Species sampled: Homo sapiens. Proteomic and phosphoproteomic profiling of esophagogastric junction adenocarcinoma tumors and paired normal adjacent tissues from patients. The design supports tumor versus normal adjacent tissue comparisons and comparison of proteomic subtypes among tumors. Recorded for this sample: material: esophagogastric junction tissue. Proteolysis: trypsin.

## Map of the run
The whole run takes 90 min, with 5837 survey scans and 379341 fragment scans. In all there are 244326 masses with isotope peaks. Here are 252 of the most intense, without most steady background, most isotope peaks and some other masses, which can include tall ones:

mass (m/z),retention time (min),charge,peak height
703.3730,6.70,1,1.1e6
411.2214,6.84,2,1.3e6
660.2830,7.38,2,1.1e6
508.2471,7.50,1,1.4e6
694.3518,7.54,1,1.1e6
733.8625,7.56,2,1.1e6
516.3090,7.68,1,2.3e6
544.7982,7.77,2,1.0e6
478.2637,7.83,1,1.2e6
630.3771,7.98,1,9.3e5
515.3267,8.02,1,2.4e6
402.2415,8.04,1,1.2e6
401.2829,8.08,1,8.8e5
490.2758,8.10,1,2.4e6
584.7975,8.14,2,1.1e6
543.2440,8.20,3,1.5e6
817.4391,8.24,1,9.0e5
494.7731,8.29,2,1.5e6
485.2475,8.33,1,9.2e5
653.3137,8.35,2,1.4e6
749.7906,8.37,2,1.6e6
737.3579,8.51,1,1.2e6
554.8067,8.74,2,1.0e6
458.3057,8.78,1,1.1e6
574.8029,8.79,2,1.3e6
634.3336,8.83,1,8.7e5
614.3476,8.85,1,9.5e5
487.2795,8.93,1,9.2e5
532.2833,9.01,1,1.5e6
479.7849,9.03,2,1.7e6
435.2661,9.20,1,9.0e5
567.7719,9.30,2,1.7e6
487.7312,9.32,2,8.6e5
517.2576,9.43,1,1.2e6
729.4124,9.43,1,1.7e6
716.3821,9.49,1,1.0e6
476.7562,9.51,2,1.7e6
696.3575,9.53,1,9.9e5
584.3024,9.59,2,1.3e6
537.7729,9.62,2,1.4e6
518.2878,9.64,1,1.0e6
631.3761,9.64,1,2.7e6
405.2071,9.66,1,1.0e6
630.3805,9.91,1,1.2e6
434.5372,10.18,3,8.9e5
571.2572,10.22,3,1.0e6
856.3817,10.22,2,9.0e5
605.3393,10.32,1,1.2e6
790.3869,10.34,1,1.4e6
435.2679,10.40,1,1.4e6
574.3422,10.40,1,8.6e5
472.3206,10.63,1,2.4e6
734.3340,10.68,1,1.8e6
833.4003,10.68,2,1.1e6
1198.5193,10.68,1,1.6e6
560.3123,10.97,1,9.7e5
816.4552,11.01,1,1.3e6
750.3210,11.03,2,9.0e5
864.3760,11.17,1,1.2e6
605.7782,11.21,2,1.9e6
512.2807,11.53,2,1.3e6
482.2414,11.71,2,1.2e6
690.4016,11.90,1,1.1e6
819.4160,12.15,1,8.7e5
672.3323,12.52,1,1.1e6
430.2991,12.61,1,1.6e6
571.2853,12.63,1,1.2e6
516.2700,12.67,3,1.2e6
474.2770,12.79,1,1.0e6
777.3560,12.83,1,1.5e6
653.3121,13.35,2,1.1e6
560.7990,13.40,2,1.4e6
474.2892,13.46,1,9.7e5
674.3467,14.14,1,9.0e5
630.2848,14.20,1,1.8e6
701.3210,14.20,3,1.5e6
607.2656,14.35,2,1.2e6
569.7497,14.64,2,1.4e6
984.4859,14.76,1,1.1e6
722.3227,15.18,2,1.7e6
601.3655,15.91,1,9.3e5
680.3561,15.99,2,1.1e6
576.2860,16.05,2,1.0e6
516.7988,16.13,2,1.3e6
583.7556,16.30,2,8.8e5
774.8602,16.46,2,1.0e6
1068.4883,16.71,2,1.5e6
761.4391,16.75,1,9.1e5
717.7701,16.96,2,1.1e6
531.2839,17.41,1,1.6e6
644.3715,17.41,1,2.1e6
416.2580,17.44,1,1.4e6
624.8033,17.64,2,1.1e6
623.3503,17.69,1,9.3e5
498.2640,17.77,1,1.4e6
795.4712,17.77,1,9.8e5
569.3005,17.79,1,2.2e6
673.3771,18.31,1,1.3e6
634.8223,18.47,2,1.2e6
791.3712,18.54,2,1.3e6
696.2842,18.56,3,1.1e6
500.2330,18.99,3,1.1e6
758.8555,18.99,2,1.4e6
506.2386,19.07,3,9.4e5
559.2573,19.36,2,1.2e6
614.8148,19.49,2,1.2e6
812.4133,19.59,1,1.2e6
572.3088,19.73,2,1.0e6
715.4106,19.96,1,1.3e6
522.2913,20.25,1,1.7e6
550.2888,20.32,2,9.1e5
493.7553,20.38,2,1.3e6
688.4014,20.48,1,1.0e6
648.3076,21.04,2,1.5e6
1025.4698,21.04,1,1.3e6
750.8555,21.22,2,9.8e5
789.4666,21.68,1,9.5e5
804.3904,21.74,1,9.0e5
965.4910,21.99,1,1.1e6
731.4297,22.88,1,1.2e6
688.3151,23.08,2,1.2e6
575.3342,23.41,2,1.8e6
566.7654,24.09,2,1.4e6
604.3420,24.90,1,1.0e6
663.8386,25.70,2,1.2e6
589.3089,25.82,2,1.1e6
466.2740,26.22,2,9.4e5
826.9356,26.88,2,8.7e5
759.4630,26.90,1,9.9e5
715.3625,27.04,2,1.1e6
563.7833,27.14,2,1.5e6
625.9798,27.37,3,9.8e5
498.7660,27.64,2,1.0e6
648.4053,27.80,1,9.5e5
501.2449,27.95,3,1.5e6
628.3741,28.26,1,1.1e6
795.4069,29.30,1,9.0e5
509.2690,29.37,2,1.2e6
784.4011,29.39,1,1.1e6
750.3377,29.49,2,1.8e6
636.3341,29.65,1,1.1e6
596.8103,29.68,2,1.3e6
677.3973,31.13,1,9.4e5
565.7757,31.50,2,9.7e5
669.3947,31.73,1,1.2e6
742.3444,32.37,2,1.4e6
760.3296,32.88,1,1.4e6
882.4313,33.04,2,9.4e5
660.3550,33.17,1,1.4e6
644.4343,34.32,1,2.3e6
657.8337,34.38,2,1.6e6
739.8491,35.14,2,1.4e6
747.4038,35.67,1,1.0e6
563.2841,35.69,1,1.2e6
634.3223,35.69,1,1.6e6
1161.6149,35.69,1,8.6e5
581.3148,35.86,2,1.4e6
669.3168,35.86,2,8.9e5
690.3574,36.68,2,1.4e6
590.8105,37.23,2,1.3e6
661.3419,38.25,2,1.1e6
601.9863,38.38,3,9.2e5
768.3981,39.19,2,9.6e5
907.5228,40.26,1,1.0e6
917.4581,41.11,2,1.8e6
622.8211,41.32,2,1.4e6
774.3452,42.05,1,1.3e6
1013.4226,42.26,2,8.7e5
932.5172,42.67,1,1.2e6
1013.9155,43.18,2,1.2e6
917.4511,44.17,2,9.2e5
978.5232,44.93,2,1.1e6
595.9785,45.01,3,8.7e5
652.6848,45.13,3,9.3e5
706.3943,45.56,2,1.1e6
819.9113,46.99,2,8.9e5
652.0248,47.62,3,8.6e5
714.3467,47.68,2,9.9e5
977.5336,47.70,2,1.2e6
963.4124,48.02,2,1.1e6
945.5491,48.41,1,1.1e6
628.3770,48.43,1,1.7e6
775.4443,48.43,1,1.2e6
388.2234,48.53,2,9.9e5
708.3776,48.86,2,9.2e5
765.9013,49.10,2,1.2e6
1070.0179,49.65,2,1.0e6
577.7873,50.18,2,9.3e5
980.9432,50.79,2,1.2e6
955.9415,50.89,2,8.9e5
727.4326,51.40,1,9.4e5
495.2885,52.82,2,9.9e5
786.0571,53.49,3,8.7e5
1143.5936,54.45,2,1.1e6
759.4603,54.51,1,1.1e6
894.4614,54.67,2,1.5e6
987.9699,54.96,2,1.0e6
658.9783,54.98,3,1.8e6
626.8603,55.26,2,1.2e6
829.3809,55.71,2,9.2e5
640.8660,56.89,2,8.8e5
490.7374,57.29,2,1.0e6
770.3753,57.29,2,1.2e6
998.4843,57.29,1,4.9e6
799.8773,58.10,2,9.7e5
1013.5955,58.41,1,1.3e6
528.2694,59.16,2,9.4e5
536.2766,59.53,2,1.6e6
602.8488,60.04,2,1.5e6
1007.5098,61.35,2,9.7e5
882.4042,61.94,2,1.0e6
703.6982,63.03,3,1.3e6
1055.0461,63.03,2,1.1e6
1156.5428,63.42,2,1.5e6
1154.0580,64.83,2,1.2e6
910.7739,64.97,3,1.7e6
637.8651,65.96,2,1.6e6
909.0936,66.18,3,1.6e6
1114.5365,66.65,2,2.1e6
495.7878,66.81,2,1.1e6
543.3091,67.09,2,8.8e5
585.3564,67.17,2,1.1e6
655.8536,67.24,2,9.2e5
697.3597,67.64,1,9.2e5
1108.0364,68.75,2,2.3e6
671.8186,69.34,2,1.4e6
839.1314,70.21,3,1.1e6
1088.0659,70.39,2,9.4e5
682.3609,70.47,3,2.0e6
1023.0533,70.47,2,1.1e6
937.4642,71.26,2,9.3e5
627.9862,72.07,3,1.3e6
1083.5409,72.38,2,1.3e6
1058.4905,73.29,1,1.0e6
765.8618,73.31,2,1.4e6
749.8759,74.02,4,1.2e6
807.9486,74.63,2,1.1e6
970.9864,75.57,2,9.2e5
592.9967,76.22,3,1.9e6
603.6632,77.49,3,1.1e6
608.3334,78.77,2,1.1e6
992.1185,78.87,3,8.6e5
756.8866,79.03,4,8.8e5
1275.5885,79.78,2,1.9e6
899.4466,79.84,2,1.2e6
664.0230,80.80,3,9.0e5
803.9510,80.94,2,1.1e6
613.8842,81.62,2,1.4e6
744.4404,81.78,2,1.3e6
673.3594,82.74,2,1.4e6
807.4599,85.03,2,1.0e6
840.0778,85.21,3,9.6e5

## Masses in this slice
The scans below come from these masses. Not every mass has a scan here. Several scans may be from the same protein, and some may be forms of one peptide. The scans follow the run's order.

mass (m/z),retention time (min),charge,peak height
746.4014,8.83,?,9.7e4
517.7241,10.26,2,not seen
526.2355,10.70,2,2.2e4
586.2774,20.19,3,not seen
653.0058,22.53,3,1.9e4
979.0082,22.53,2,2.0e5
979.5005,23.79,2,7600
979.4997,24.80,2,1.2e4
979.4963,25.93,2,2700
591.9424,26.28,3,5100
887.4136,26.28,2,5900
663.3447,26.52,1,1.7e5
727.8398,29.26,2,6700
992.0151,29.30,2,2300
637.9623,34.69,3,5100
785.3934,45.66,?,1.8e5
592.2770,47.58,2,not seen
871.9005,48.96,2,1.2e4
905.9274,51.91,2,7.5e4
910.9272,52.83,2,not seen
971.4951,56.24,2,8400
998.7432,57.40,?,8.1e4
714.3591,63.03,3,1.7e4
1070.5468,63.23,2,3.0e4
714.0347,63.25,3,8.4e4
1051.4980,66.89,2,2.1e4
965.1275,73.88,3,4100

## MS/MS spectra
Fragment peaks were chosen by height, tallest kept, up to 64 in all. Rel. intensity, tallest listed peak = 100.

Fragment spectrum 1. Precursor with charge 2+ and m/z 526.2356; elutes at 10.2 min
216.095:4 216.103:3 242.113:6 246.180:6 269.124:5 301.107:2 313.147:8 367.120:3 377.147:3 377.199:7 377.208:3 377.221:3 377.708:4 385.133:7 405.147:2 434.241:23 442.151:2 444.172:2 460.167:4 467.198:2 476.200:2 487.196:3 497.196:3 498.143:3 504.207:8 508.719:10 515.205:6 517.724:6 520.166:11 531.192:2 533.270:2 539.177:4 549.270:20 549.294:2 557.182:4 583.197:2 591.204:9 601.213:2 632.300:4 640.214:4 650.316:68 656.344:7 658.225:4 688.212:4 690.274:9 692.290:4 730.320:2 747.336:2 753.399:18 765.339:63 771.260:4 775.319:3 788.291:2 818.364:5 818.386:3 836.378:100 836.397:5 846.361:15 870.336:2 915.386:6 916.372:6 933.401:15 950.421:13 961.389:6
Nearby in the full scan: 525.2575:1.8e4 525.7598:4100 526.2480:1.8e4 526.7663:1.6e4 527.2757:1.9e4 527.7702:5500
Peak assignments: 246.180: y2 +VK, 377.221: y3 +M, 434.241: y4 +G, 549.270: y5 +D, 650.316: y6 +T, 765.339: y7 +D, 836.378: y8 +A, 950.421: y9 +N, 216.095: b2 +TN, 632.300: y6-H2O, 747.336: y7-H2O, 818.364: y8-H2O, 933.401: y9-NH3, 467.198: y9-NH3++, 269.124: b3-H2O, 385.133: b4-NH3, 601.213: b6-NH3, 658.225: b7-NH3, 788.291: b8-H2O, 517.724: prec-NH3++
Matches:
  TNADTDGMVK | confident, 99%
From: Dihydrolipoyl dehydrogenase, mitochondrial (DLD, P09622)

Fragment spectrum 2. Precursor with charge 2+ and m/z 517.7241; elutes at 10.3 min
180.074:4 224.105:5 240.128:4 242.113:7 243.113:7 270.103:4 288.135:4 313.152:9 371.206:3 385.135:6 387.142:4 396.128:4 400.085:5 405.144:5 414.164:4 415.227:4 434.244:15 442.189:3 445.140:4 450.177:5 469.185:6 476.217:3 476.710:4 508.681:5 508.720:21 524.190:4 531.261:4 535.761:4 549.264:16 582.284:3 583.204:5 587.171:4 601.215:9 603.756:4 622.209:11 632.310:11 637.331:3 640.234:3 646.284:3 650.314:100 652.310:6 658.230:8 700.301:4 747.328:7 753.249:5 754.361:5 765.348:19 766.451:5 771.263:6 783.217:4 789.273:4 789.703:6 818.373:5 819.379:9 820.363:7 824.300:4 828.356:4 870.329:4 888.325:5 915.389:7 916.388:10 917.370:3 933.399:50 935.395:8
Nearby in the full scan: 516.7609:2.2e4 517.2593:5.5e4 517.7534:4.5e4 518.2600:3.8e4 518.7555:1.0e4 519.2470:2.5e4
Against scan 1, this peptide measures about 17.02 Da lighter. Recurring here: scan 1's y4, y5, y6 and y7. Shifted by that mass: that scan's y9 to 933.399.
Peak assignments: 434.244: y4, 549.264: y5 +D, 650.314: y6 +T, 765.348: y7 +D, 933.399: y9 +N(-17.03)A, 270.103: b3 +TN(-17.03)A, 385.135: b4 +D, 601.215: b6 +TD, 658.230: b7 +G, 789.273: b8 +M, 888.325: b9 +V, 531.261: y5-H2O, 632.310: y6-H2O, 747.328: y7-H2O, 818.373: y8-H2O, 915.389: y9-H2O, 916.388: y9-NH3, 583.204: b6-H2O, 640.234: b7-H2O, 771.263: b8-H2O, 870.329: b9-H2O, 242.113: a3, 508.720: prec-H2O++, 288.135: internal GMV, 405.144: internal TDGM
Matches:
  TN(-17.03)ADTDGMVK | likely, 75%
  anything else | unlikely, 25%
From: Dihydrolipoyl dehydrogenase, mitochondrial (DLD, P09622), if the peptide is right

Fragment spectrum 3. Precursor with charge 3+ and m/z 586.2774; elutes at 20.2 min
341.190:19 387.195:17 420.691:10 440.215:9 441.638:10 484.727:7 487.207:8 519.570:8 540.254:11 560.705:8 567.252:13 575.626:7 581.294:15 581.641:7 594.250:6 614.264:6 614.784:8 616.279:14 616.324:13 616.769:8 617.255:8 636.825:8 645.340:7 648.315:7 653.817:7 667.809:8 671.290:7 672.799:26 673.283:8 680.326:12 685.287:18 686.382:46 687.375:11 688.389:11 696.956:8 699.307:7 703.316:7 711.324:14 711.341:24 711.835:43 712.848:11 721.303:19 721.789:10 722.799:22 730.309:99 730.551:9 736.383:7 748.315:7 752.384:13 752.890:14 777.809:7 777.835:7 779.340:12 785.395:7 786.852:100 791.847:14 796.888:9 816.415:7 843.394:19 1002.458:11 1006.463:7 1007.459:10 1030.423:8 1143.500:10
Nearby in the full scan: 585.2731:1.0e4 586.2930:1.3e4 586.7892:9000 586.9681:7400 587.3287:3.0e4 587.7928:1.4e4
Peak assignments: 341.190: y3 +HGK, 680.326: y6 +HMA, 843.394: y7 +Y, 1006.463: y8 +Y, 1143.500: y9 +H, 672.799: y11++ +NS, 730.309: y12++ +N(+0.98), 487.207: y12+++, 786.852: y13++ +L, 721.303: y12-H2O++, 721.789: y12-NH3++, 777.835: y13-H2O++
Matches:
  ALLN(+0.98)NSHYYHMAHGK | likely, 75%
  ALLNN(+0.98)SHYYHMAHGK | unlikely, 20%
The site of the modification is ambiguous.
From: Dihydrolipoyl dehydrogenase, mitochondrial (DLD, P09622)

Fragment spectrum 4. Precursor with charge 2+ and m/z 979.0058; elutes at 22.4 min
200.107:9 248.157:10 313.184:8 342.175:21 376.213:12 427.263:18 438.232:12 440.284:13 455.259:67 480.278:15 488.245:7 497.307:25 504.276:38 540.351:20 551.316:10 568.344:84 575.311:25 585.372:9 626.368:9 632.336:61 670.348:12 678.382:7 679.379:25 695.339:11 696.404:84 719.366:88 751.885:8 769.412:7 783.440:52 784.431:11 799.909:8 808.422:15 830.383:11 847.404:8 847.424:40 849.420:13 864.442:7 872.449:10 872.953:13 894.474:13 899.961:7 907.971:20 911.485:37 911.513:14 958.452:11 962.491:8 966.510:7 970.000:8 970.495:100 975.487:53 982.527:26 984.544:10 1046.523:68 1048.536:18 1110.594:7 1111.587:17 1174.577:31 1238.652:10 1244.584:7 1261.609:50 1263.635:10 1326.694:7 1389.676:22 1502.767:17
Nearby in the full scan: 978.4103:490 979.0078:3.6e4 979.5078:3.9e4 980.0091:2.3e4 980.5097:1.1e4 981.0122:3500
Peak assignments: 248.157: y2 +TK, 376.213: y3 +Q, 504.276: y4 +Q, 575.311: y5 +A, 632.336: y6 +G, 719.366: y7 +S, 847.424: y8 +Q, 975.487: y9 +Q, 488.245: y9++, 1046.523: y10 +A, 1174.577: y11 +Q, 1261.609: y12 +S, 1389.676: y13 +Q, 695.339: y13++, 1502.767: y14 +L, 751.885: y14++, 808.422: y15++ +L, 872.449: y16++ +Q, 907.971: y17++ +A, 342.175: b4, 455.259: b5 +L, 568.344: b6 +L, 696.404: b7 +Q, 783.440: b8 +S, 911.485: b9 +Q, 982.527: b10 +A, 1110.594: b11 +Q, 1238.652: b12 +Q, 958.452: y9-NH3, 1244.584: y12-NH3, 799.909: y15-NH3++, 438.232: b5-NH3, 551.316: b6-NH3, 678.382: b7-H2O, 679.379: b7-NH3, 894.474: b9-NH3, 427.263: a5, 540.351: a6, 970.000: prec-H2O++, 970.495: prec-NH3++, 313.184: internal AQL, 872.953: y16++ M+1
Matches:
  AAAQLLQSQAQQSGAQQTK | confident, 99%
From: Septin-11 (SEPTIN11, Q9NVA2)

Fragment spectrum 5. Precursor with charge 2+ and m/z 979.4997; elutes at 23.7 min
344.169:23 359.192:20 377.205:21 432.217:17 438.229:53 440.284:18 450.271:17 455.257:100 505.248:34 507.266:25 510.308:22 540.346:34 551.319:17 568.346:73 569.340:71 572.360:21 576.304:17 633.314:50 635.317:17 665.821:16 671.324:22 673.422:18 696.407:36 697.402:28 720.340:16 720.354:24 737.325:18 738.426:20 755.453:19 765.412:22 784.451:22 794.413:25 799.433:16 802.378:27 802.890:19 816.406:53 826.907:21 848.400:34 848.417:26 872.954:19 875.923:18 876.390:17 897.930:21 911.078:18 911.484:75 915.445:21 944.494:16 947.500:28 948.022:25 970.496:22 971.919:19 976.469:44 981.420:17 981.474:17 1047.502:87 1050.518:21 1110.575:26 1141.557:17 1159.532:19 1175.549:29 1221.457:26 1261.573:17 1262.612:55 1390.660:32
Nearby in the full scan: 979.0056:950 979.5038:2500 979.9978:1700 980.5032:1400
Peak assignments: 377.205: y3 +Q(+0.98)TK, 576.304: y5 +AQ, 633.314: y6 +G, 720.354: y7 +S, 848.417: y8 +Q, 976.469: y9 +Q, 1047.502: y10 +A, 1175.549: y11 +Q, 1262.612: y12 +S, 1390.660: y13 +Q, 872.954: y16++ +QLL, 455.257: b5, 568.346: b6 +L, 696.407: b7 +Q, 911.484: b9 +SQ, 1110.575: b11 +AQ, 359.192: y3-H2O, 438.229: b5-NH3, 551.319: b6-NH3, 765.412: b8-H2O, 970.496: prec-H2O++
Matches:
  AAAQLLQSQAQQSGAQQ(+0.98)TK | unlikely, 35%
  AAAQLLQSQAQQSGAQ(+0.98)QTK | unlikely, 5%
  anything else | possible, 60%
The site of the modification is ambiguous.
From: Septin-11 (SEPTIN11, Q9NVA2), if the peptide is right

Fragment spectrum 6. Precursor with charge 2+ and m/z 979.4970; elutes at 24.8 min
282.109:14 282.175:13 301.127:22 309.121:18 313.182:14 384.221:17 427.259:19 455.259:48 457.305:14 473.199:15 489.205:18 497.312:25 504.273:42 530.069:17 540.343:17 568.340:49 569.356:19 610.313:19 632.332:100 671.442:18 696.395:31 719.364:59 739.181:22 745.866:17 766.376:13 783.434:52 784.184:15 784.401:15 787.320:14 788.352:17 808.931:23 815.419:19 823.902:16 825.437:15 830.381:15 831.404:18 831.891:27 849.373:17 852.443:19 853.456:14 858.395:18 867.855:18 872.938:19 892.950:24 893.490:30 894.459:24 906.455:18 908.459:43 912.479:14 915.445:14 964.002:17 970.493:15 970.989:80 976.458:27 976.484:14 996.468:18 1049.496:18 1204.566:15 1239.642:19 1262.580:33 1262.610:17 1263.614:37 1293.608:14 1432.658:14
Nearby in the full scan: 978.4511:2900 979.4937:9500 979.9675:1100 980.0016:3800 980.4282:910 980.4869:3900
Peak assignments: 504.273: y4, 632.332: y6 +GA, 719.364: y7 +S, 976.458: y9 +QQ(+0.98), 1262.610: y12 +SQA, 872.938: y16++, 908.459: y17++ +A, 455.259: b5, 568.340: b6 +L, 696.395: b7 +Q, 783.434: b8 +S, 1239.642: b12, 830.381: y8-H2O, 893.490: b9-H2O, 894.459: b9-NH3, 540.343: a6, 970.493: prec-H2O++, 970.989: prec-NH3++, 384.221: internal AAQL
Matches:
  AAAQLLQSQAQQ(+0.98)SGAQQTK | possible, 40%
  AAAQLLQSQAQ(+0.98)QSGAQQTK | unlikely, 35%
  AAAQLLQSQ(+0.98)AQQSGAQQTK | unlikely, 25%
The site of the modification is ambiguous.
From: Septin-11 (SEPTIN11, Q9NVA2)

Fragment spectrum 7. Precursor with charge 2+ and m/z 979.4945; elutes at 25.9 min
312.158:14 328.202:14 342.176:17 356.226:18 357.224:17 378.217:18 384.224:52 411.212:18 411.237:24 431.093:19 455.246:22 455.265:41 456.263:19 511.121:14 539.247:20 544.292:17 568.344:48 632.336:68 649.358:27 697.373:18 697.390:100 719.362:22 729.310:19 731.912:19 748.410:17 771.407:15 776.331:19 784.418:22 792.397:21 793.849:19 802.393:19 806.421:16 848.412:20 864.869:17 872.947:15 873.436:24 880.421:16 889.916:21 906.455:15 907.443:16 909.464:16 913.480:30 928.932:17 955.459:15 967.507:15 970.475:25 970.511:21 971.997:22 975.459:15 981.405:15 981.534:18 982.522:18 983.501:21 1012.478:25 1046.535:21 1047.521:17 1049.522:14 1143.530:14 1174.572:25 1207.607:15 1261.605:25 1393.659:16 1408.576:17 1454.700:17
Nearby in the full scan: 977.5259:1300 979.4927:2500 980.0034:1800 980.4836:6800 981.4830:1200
Relative to scan 4, this peptide measures about 0.98 Da heavier. The peaks in common include scan 4's b4, b5, b6, y6, y7, y10, y11 and y12. Shifted by that mass, divided by the ion's charge: scan 4's b7 to 697.390, b8 to 784.418, b10 to 983.501, y16++ to 872.947.
Peak assignments: 632.336: y6, 719.362: y7 +S, 1046.535: y10 +AQQ, 1174.572: y11 +Q, 1261.605: y12 +S, 872.947: y16++, 342.176: b4, 455.265: b5 +L, 568.344: b6 +L, 697.390: b7 +Q(+0.98), 784.418: b8 +S, 983.501: b10 +QA, 1454.700: b15, 970.511: prec-H2O++, 384.224: internal AAQL
Matches:
  AAAQLLQ(+0.98)SQAQQSGAQQTK | confident, 98%
From: Septin-11 (SEPTIN11, Q9NVA2)

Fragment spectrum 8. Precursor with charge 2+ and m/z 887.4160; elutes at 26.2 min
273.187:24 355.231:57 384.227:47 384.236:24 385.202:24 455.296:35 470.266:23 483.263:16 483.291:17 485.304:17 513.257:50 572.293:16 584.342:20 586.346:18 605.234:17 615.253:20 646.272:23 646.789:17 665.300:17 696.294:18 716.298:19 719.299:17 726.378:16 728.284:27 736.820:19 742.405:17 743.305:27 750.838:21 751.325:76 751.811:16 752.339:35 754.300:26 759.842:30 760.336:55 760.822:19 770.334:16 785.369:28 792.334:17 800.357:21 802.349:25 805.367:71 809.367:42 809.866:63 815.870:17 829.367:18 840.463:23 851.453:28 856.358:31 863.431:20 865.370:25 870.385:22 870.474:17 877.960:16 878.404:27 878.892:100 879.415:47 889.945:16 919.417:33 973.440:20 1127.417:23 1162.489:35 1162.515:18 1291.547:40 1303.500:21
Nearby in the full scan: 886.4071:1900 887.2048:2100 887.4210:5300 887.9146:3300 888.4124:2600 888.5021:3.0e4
Peak assignments: 805.367: y6, 919.417: y7 +N, 1162.489: y9 +NE, 1291.547: y10 +E, 646.272: y10++, 759.842: y12++ +QV, 809.367: y13++ +V, 384.227: b4, 483.291: b5 +V, 726.378: b7 +EN, 750.838: y12-H2O++, 751.325: y12-NH3++, 800.357: y13-H2O++, 455.296: a5, 878.404: prec-H2O++, 878.892: prec-NH3++, 809.866: y13++ M+1
Matches:
  GVVQVENENHC(+57.02)DFVK | confident, 99%
From: Septin-11 (SEPTIN11, Q9NVA2) (or a close relative)

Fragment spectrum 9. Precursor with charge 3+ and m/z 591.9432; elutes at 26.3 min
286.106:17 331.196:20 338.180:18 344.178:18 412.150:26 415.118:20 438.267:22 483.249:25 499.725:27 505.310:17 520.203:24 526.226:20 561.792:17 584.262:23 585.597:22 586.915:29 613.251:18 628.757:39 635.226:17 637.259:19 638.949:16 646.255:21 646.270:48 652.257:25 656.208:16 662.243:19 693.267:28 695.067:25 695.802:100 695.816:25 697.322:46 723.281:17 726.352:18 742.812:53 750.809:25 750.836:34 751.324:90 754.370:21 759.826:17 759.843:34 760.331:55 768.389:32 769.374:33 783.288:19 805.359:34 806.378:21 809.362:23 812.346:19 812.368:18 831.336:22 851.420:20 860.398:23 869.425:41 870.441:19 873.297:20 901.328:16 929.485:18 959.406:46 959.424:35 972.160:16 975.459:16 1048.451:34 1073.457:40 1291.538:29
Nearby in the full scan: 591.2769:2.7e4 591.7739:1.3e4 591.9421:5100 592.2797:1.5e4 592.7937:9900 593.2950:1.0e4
The same neutral mass as scan 8, at another charge and at about the same time. The peaks in common include that scan's y6, y10, y10++, y12++ and y13++.
Peak assignments: 805.359: y6, 1048.451: y8 +EN, 1291.538: y10 +EN, 646.270: y10++, 695.802: y11++ +V, 759.843: y12++ +Q, 809.362: y13++ +V, 637.259: y10-H2O++, 750.836: y12-H2O++, 751.324: y12-NH3++
Matches:
  GVVQVENENHC(+57.02)DFVK | probable, 85%
  anything else | unlikely, 15%
From: Septin-11 (SEPTIN11, Q9NVA2) (or a close relative)

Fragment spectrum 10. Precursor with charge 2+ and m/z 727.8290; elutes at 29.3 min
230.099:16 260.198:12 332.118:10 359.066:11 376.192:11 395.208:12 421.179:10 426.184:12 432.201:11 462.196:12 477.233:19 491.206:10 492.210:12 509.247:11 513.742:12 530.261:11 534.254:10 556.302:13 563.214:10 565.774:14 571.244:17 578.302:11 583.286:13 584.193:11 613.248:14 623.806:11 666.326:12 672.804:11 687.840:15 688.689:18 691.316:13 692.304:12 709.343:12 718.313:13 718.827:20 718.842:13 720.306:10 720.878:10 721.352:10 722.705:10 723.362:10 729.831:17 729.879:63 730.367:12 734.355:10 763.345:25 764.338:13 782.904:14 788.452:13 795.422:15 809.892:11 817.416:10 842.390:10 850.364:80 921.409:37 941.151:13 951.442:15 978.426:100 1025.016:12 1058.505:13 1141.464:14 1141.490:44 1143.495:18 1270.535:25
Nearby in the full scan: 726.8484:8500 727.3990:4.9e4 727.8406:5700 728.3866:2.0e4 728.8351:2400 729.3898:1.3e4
Peak assignments: 763.345: y6, 850.364: y7 +S, 921.409: y8 +A, 978.426: y9 +G, 1141.490: y10 +Y, 571.244: y10++, 1270.535: y11 +E, 692.304: y12++ +L, 477.233: b4, 534.254: b5 +G, 718.827: prec-H2O++
Matches:
  ALEYGASC(+57.02)EDIAR | confident, 99%
From: Dihydrolipoyl dehydrogenase, mitochondrial (DLD, P09622)

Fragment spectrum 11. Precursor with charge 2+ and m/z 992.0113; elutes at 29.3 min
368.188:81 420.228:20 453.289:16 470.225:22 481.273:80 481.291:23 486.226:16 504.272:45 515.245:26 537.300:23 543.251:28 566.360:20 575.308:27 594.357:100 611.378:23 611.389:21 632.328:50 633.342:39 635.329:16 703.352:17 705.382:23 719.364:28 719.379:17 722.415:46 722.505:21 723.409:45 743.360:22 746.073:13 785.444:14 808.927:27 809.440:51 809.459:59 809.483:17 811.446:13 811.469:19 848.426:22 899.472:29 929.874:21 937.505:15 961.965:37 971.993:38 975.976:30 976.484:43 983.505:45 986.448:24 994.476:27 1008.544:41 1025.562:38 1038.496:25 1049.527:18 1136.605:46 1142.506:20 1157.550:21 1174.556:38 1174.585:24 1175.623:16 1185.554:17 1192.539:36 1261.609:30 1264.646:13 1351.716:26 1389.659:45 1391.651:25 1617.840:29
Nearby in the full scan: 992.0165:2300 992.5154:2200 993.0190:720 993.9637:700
Relative to scan 4, the neutral mass is about 26.01 Da heavier. Shared peaks include scan 4's y4, y5, y6, y7, y11, y12 and y13. Moved by the same mass: that scan's b4 to 368.188, b5 to 481.273, b6 to 594.357, b7 to 722.415, b8 to 809.459.
Peak assignments: 504.272: y4, 575.308: y5 +A, 632.328: y6 +G, 719.364: y7 +S, 1174.585: y11, 1261.609: y12 +S, 1389.659: y13 +Q, 368.188: b4, 481.273: b5 +L, 594.357: b6 +L, 722.415: b7 +Q, 809.459: b8 +S, 937.505: b9 +Q, 1008.544: b10 +A, 1136.605: b11 +Q, 1264.646: b12 +Q, 1351.716: b13 +S, 515.245: y10-NH3++, 1157.550: y11-NH3, 743.360: y14-NH3++, 899.472: y17-NH3++, 705.382: b7-NH3, 566.360: a6, 983.505: prec-NH3++
Matches:
  (+26.02)-AAAQLLQSQAQQSGAQQTK | probable, 90%
From: Septin-11 (SEPTIN11, Q9NVA2)

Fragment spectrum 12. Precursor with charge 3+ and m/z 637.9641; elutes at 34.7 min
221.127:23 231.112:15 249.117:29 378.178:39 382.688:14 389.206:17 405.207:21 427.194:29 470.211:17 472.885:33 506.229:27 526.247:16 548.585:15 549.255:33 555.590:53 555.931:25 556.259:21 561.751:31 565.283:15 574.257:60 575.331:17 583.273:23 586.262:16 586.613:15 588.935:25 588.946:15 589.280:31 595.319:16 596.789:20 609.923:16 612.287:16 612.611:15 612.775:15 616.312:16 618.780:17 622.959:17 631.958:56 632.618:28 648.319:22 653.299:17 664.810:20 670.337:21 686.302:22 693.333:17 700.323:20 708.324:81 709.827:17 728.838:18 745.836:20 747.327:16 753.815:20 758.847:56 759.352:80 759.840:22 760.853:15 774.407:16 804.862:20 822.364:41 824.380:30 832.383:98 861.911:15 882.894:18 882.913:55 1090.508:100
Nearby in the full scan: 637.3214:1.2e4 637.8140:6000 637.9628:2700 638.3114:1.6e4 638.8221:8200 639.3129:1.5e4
Peak assignments: 670.337: y5, 1090.508: y9, 664.810: y11++ +HT, 708.324: y12++ +S, 758.847: y13++ +T, 832.383: y14++ +F, 882.913: y15++ +T, 822.364: b7, 653.299: y5-NH3, 231.112: b2-H2O, 378.178: b3-H2O, 612.775: b11-H2O++, 221.127: a2, 631.958: prec-H2O+++, 427.194: internal TSHT, 759.352: y13++ M+1
Matches:
  FTFTSHTPGEHQIC(+57.02)LH | probable, 90%
From: Transmembrane emp24 domain-containing protein 9 (TMED9, Q9BVK6)

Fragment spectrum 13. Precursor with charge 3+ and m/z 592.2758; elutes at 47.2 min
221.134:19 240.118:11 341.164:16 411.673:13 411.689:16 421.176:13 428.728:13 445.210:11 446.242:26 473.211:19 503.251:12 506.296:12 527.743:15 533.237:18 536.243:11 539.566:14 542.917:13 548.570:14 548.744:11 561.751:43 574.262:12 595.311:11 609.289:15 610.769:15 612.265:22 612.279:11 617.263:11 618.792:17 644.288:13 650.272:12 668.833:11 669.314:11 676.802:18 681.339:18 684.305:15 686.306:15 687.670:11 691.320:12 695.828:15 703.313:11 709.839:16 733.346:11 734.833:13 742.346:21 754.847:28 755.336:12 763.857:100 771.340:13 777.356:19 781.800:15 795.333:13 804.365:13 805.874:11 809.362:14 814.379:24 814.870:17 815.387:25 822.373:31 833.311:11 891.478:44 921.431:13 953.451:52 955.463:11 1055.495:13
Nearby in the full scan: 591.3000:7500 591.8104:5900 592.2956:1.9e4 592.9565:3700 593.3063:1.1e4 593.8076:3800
Compared with scan 12, this peptide measures about 137.06 Da lighter. The peaks in common include that scan's b7. Shifted by that mass, divided by the ion's charge: that scan's y9 to 953.451 (y8 here), y14++ to 763.857 (y13++ here), y15++ to 814.379 (y14++ here).
Peak assignments: 953.451: y8, 527.743: y9++ +T, 763.857: y13++, 814.379: y14++ +T, 822.373: b7, 411.689: b7++, 742.346: b13++, 754.847: y13-H2O++, 755.336: y13-NH3++, 805.874: y14-NH3++, 703.313: b6-H2O, 804.365: b7-H2O, 676.802: b12-H2O++, 733.346: b13-H2O++, 473.211: internal FTSH
Matches:
  FTFTSHTPGEHQIC(+57.02)L | likely, 75%
  anything else | unlikely, 25%
From: Transmembrane emp24 domain-containing protein 9 (TMED9, Q9BVK6), if the peptide is right

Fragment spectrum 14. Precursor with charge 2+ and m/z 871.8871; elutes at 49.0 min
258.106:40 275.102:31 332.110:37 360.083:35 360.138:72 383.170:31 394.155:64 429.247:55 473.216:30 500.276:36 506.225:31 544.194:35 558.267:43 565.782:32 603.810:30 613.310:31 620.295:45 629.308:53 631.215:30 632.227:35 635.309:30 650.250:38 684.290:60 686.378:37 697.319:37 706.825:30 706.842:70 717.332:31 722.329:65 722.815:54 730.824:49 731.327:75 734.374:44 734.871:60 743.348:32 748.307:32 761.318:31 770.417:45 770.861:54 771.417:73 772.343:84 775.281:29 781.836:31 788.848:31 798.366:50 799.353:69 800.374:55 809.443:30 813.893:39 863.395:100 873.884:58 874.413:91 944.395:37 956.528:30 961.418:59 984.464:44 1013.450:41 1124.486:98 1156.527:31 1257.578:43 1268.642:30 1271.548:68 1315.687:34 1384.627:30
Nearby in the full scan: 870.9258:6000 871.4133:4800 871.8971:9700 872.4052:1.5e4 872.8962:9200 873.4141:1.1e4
Peak assignments: 984.464: y8, 332.110: b3 +DTD, 544.194: b5 +PD, 631.215: b6 +S, 730.824: b13++, 394.155: y3-H2O, 635.309: y5-H2O, 722.329: y6-H2O, 772.343: b14-H2O++, 863.395: prec-NH3++, 731.327: b13++ M+1
Matches:
  DTDPDSKPFSLQETY | likely, 65%
  anything else | unlikely, 35%
From: Septin-11 (SEPTIN11, Q9NVA2) (or a close relative), if the peptide is right

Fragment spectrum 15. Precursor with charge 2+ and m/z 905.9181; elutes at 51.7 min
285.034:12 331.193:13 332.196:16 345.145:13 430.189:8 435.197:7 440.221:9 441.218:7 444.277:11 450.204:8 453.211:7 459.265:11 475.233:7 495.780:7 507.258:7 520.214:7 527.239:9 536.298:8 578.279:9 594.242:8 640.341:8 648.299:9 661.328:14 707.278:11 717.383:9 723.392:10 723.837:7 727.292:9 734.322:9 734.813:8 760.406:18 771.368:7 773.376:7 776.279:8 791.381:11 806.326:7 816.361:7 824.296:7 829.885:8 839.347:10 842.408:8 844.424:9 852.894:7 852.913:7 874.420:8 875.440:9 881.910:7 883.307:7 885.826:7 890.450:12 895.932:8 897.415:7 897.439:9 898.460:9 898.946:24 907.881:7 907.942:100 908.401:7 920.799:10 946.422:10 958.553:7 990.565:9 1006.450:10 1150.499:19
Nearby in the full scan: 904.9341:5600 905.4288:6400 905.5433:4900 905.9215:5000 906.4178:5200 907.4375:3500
Peak assignments: 331.193: y3 +PSK, 444.277: y4 +I, 661.328: y6 +GC(+57.02), 760.406: y7 +V, 874.420: y8 +N, 345.145: b3 +NET, 824.296: b8, 1150.499: b11 +LNV, 440.221: b4-H2O, 897.415: prec-NH3++
Matches:
  NETLGGTC(+47.98)LNVGC(+57.02)IPSK | unlikely, 35%
  anything else | likely, 65%
From: Dihydrolipoyl dehydrogenase, mitochondrial (DLD, P09622), if the peptide is right

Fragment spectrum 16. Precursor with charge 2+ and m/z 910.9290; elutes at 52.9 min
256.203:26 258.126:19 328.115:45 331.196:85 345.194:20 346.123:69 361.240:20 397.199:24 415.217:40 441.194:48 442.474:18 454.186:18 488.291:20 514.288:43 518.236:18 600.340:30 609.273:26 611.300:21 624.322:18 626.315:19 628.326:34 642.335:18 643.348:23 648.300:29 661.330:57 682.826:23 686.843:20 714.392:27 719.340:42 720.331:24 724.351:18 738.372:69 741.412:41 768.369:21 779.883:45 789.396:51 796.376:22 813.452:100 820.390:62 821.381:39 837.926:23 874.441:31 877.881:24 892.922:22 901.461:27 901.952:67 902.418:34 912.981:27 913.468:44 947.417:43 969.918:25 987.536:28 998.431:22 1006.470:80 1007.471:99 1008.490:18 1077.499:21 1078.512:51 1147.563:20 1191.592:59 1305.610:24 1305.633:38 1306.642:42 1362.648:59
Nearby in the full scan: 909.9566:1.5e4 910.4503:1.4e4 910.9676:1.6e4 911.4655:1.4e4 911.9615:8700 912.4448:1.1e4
Peak assignments: 331.196: y3 +PSK, 661.330: y6 +GC(+57.02)I, 874.441: y8 +NV, 987.536: y9 +L, 1147.563: y10 +C(+57.02), 1305.633: y12 +GT, 1362.648: y13 +G, 738.372: y14++ +L, 346.123: b3 +N(+0.98)ET, 947.417: b9, 779.883: y15-H2O++, 328.115: b3-H2O, 441.194: b4-H2O, 902.418: prec-NH3++, 1306.642: y12 M+1
Matches:
  N(+0.98)ETLGGTC(+57.02)LNVGC(+57.02)IPSK | probable, 95%
From: Dihydrolipoyl dehydrogenase, mitochondrial (DLD, P09622)

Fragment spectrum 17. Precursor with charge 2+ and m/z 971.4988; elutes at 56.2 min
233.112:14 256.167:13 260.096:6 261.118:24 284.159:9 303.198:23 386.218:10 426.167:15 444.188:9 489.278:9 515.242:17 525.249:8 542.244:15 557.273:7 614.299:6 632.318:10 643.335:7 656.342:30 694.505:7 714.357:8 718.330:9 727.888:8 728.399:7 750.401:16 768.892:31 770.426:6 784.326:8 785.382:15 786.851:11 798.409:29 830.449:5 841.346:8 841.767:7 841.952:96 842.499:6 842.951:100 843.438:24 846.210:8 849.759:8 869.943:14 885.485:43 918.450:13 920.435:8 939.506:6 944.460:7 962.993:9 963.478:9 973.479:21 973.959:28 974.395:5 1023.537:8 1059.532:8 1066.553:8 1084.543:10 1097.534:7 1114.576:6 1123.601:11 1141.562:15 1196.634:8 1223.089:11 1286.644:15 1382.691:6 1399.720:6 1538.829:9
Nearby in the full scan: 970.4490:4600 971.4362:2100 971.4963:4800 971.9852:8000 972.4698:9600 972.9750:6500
Peak assignments: 303.198: y3 +VGK, 489.278: y4 +W, 885.485: y8, 1123.601: y10 +TH, 1286.644: y11 +Y, 1399.720: y12 +I, 841.952: y15++ +PSV, 444.188: b4, 656.342: b6 +VI, 1382.691: b12, 869.943: b15++ +AWV, 770.426: y7-H2O, 525.249: b5-H2O, 962.993: prec-NH3++, 284.159: internal VPS
Matches:
  C(+57.02)VPSVIYTHPEVAWVGK | confident, 99%
From: Dihydrolipoyl dehydrogenase, mitochondrial (DLD, P09622)

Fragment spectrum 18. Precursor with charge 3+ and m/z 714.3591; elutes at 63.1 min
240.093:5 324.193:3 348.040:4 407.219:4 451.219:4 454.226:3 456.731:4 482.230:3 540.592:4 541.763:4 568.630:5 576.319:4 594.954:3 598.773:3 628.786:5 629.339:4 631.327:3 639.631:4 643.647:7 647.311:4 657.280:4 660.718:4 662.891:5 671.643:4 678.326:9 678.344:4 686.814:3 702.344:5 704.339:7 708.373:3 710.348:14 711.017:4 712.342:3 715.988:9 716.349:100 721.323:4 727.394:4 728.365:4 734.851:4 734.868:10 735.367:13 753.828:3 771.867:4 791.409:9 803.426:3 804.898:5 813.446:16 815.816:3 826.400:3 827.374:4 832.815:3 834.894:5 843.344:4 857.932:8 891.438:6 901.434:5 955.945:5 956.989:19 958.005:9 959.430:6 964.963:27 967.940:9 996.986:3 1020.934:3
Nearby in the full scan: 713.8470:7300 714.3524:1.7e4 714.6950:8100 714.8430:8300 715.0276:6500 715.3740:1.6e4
Peak assignments: 813.446: y7, 956.989: y18++, 710.348: b7, 834.894: b16++, 891.438: b17++ +L, 804.898: y15-NH3++, 791.409: b8-H2O
Matches:
  N(+0.98)LSLSGHVGFDSLPDQLVNK | possible, 40%
  anything else | possible, 60%
From: Septin-11 (SEPTIN11, Q9NVA2), if the peptide is right

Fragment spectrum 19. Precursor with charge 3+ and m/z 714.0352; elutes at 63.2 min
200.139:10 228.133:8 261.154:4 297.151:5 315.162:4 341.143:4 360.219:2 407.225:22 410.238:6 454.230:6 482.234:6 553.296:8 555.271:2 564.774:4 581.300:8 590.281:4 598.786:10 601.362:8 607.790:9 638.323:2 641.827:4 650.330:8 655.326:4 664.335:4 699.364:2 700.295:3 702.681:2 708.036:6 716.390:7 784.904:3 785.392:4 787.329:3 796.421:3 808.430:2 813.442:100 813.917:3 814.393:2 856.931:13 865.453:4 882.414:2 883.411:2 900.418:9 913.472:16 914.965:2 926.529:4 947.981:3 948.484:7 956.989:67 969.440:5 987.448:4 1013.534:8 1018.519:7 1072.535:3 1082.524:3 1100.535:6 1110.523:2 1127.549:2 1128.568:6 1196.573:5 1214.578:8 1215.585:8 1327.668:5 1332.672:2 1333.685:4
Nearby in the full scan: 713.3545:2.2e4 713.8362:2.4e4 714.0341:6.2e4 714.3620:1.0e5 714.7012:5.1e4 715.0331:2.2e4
Peak assignments: 261.154: y2 +NK, 360.219: y3 +V, 601.362: y5 +QL, 716.390: y6 +D, 813.442: y7 +P, 407.225: y7++, 926.529: y8 +L, 1128.568: y10 +DS, 638.323: y11++ +F, 1332.672: y12 +G, 784.904: y14++ +HV, 856.931: y16++ +SG, 913.472: y17++ +L, 956.989: y18++ +S, 1013.534: y19++ +L, 228.133: b2 +NL, 315.162: b3 +S, 808.430: b8, 865.453: b9 +G, 1127.549: b11 +FD, 1214.578: b12 +S, 607.790: b12++, 1327.668: b13 +L, 664.335: b13++, 699.364: y6-NH3, 796.421: y7-NH3, 947.981: y18-H2O++, 948.484: y18-NH3++, 297.151: b3-H2O, 410.238: b4-H2O, 555.271: b6-NH3, 1110.523: b11-NH3, 1196.573: b12-H2O, 598.786: b12-H2O++, 655.326: b13-H2O++, 200.139: a2, 708.036: prec-H2O+++, 341.143: internal PDQ, 454.230: internal LPDQ, 553.296: internal PDQLV, 1215.585: b12 M+1, 1333.685: y12 M+1
Matches:
  NLSLSGHVGFDSLPDQLVNK | confident, 99%
From: Septin-11 (SEPTIN11, Q9NVA2)

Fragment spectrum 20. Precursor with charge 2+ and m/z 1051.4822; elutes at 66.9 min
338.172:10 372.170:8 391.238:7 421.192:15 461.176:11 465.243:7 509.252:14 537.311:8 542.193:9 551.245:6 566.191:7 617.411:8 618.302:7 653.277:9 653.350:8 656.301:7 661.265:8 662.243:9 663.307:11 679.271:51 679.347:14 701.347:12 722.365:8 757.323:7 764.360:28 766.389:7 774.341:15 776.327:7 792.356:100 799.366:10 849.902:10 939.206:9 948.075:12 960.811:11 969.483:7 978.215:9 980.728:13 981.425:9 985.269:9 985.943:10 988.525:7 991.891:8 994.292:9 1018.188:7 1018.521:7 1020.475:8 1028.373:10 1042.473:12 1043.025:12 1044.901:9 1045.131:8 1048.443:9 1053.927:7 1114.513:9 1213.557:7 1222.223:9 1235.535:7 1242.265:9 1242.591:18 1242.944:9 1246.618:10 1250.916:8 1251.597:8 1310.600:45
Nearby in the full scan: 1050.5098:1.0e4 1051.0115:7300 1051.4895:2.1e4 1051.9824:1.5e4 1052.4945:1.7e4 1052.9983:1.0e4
Peak assignments: 509.252: y4, 969.483: y8, 1213.557: y10 +DE, 1310.600: y11 +P, 421.192: b3 +C(+57.02)FI, 679.271: b5 +EE, 792.356: b6 +I, 661.265: b5-H2O, 774.341: b6-H2O, 764.360: a6, 1042.473: prec-H2O++
Matches:
  C(+57.02)FIEEIPDETM(+15.99)VIGNYR | probable, 90%
From: Transmembrane emp24 domain-containing protein 9 (TMED9, Q9BVK6) (or a close relative)

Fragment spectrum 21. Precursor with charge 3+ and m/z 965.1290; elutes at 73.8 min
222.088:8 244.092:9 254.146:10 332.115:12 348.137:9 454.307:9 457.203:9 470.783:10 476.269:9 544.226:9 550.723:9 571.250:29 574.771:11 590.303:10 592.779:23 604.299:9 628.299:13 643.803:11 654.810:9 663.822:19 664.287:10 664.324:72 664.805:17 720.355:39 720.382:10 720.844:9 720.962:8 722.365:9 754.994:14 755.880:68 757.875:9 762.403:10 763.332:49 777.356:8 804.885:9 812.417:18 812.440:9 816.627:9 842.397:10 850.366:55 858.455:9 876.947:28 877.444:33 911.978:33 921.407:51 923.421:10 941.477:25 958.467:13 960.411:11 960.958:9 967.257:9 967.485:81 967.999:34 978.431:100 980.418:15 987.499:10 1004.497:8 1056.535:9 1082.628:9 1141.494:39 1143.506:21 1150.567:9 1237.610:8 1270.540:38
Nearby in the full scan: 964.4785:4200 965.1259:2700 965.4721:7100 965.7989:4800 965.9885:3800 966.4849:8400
Peak assignments: 763.332: y6, 850.366: y7 +S, 921.407: y8 +A, 978.431: y9 +G, 1141.494: y10 +Y, 571.250: y10++, 1270.540: y11 +E, 842.397: b9, 941.477: b10 +V, 960.411: y9-H2O
Matches:
  ILGP(+15.99)GAGEMVNEAALALEYGASC(+57.02)EDIAR | possible, 45%
  ILGPGAGEM(+15.99)VNEAALALEYGASC(+57.02)EDIAR | possible, 40%
The site of the modification is ambiguous.
From: Dihydrolipoyl dehydrogenase, mitochondrial (DLD, P09622)

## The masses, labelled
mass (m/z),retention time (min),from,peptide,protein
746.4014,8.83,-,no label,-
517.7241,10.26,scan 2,TN(-17.03)ADTDGMVK (uncertain),"DLD, if the peptide is right"
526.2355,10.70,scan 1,TNADTDGMVK,DLD
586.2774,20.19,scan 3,ALLN(+0.98)NSHYYHMAHGK (site uncertain),DLD
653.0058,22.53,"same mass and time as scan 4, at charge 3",AAAQLLQSQAQQSGAQQTK,SEPTIN11
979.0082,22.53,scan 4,AAAQLLQSQAQQSGAQQTK,SEPTIN11
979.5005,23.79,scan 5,AAAQLLQSQAQQSGAQQ(+0.98)TK (only a guess),"SEPTIN11, if the peptide is right"
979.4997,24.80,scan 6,AAAQLLQSQAQQ(+0.98)SGAQQTK (site uncertain),SEPTIN11
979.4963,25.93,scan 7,AAAQLLQ(+0.98)SQAQQSGAQQTK,SEPTIN11
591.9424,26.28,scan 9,GVVQVENENHC(+57.02)DFVK,SEPTIN11 (or a close relative)
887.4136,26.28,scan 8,GVVQVENENHC(+57.02)DFVK,SEPTIN11 (or a close relative)
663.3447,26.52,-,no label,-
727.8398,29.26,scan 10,ALEYGASC(+57.02)EDIAR,DLD
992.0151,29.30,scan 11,(+26.02)-AAAQLLQSQAQQSGAQQTK,SEPTIN11
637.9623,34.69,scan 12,FTFTSHTPGEHQIC(+57.02)LH,TMED9
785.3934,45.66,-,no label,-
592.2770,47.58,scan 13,FTFTSHTPGEHQIC(+57.02)L (uncertain),"TMED9, if the peptide is right"
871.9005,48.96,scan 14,DTDPDSKPFSLQETY (uncertain),"SEPTIN11 (or a close relative), if the peptide is right"
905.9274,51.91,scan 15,NETLGGTC(+47.98)LNVGC(+57.02)IPSK (only a guess),"DLD, if the peptide is right"
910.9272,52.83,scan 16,N(+0.98)ETLGGTC(+57.02)LNVGC(+57.02)IPSK,DLD
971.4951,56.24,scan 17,C(+57.02)VPSVIYTHPEVAWVGK,DLD
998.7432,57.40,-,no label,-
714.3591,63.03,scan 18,N(+0.98)LSLSGHVGFDSLPDQLVNK (only a guess),"SEPTIN11, if the peptide is right"
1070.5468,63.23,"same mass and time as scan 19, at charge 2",NLSLSGHVGFDSLPDQLVNK,SEPTIN11
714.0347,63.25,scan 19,NLSLSGHVGFDSLPDQLVNK,SEPTIN11
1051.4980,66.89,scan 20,C(+57.02)FIEEIPDETM(+15.99)VIGNYR,TMED9 (or a close relative)
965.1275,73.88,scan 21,ILGP(+15.99)GAGEMVNEAALALEYGASC(+57.02)EDIAR (site uncertain),DLD

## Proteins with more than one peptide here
- Scans 1, 3, 10, 16, 17 and 21: 6 peptides of Dihydrolipoyl dehydrogenase, mitochondrial (DLD, P09622). These scans cover residues 73-104, 388-404, 431-440 and 455-482 of its 509 residues. Scans 2 and 15 may belong here too.
- Scans 4, 6, 7, 8, 9, 11 and 19: 3 peptides of Septin-11 (SEPTIN11, Q9NVA2). These scans cover residues 15-34, 258-272 and 400-418 of its 429 residues. 1 of the peptides could also come from a close relative. Scans 5, 14 and 18 may belong here too.
- Scans 12 and 20: 2 peptides of Transmembrane emp24 domain-containing protein 9 (TMED9, Q9BVK6). These scans cover residues 49-65 and 108-123 of its 235 residues. 1 of the peptides could also come from a close relative. Scan 13 may belong here too.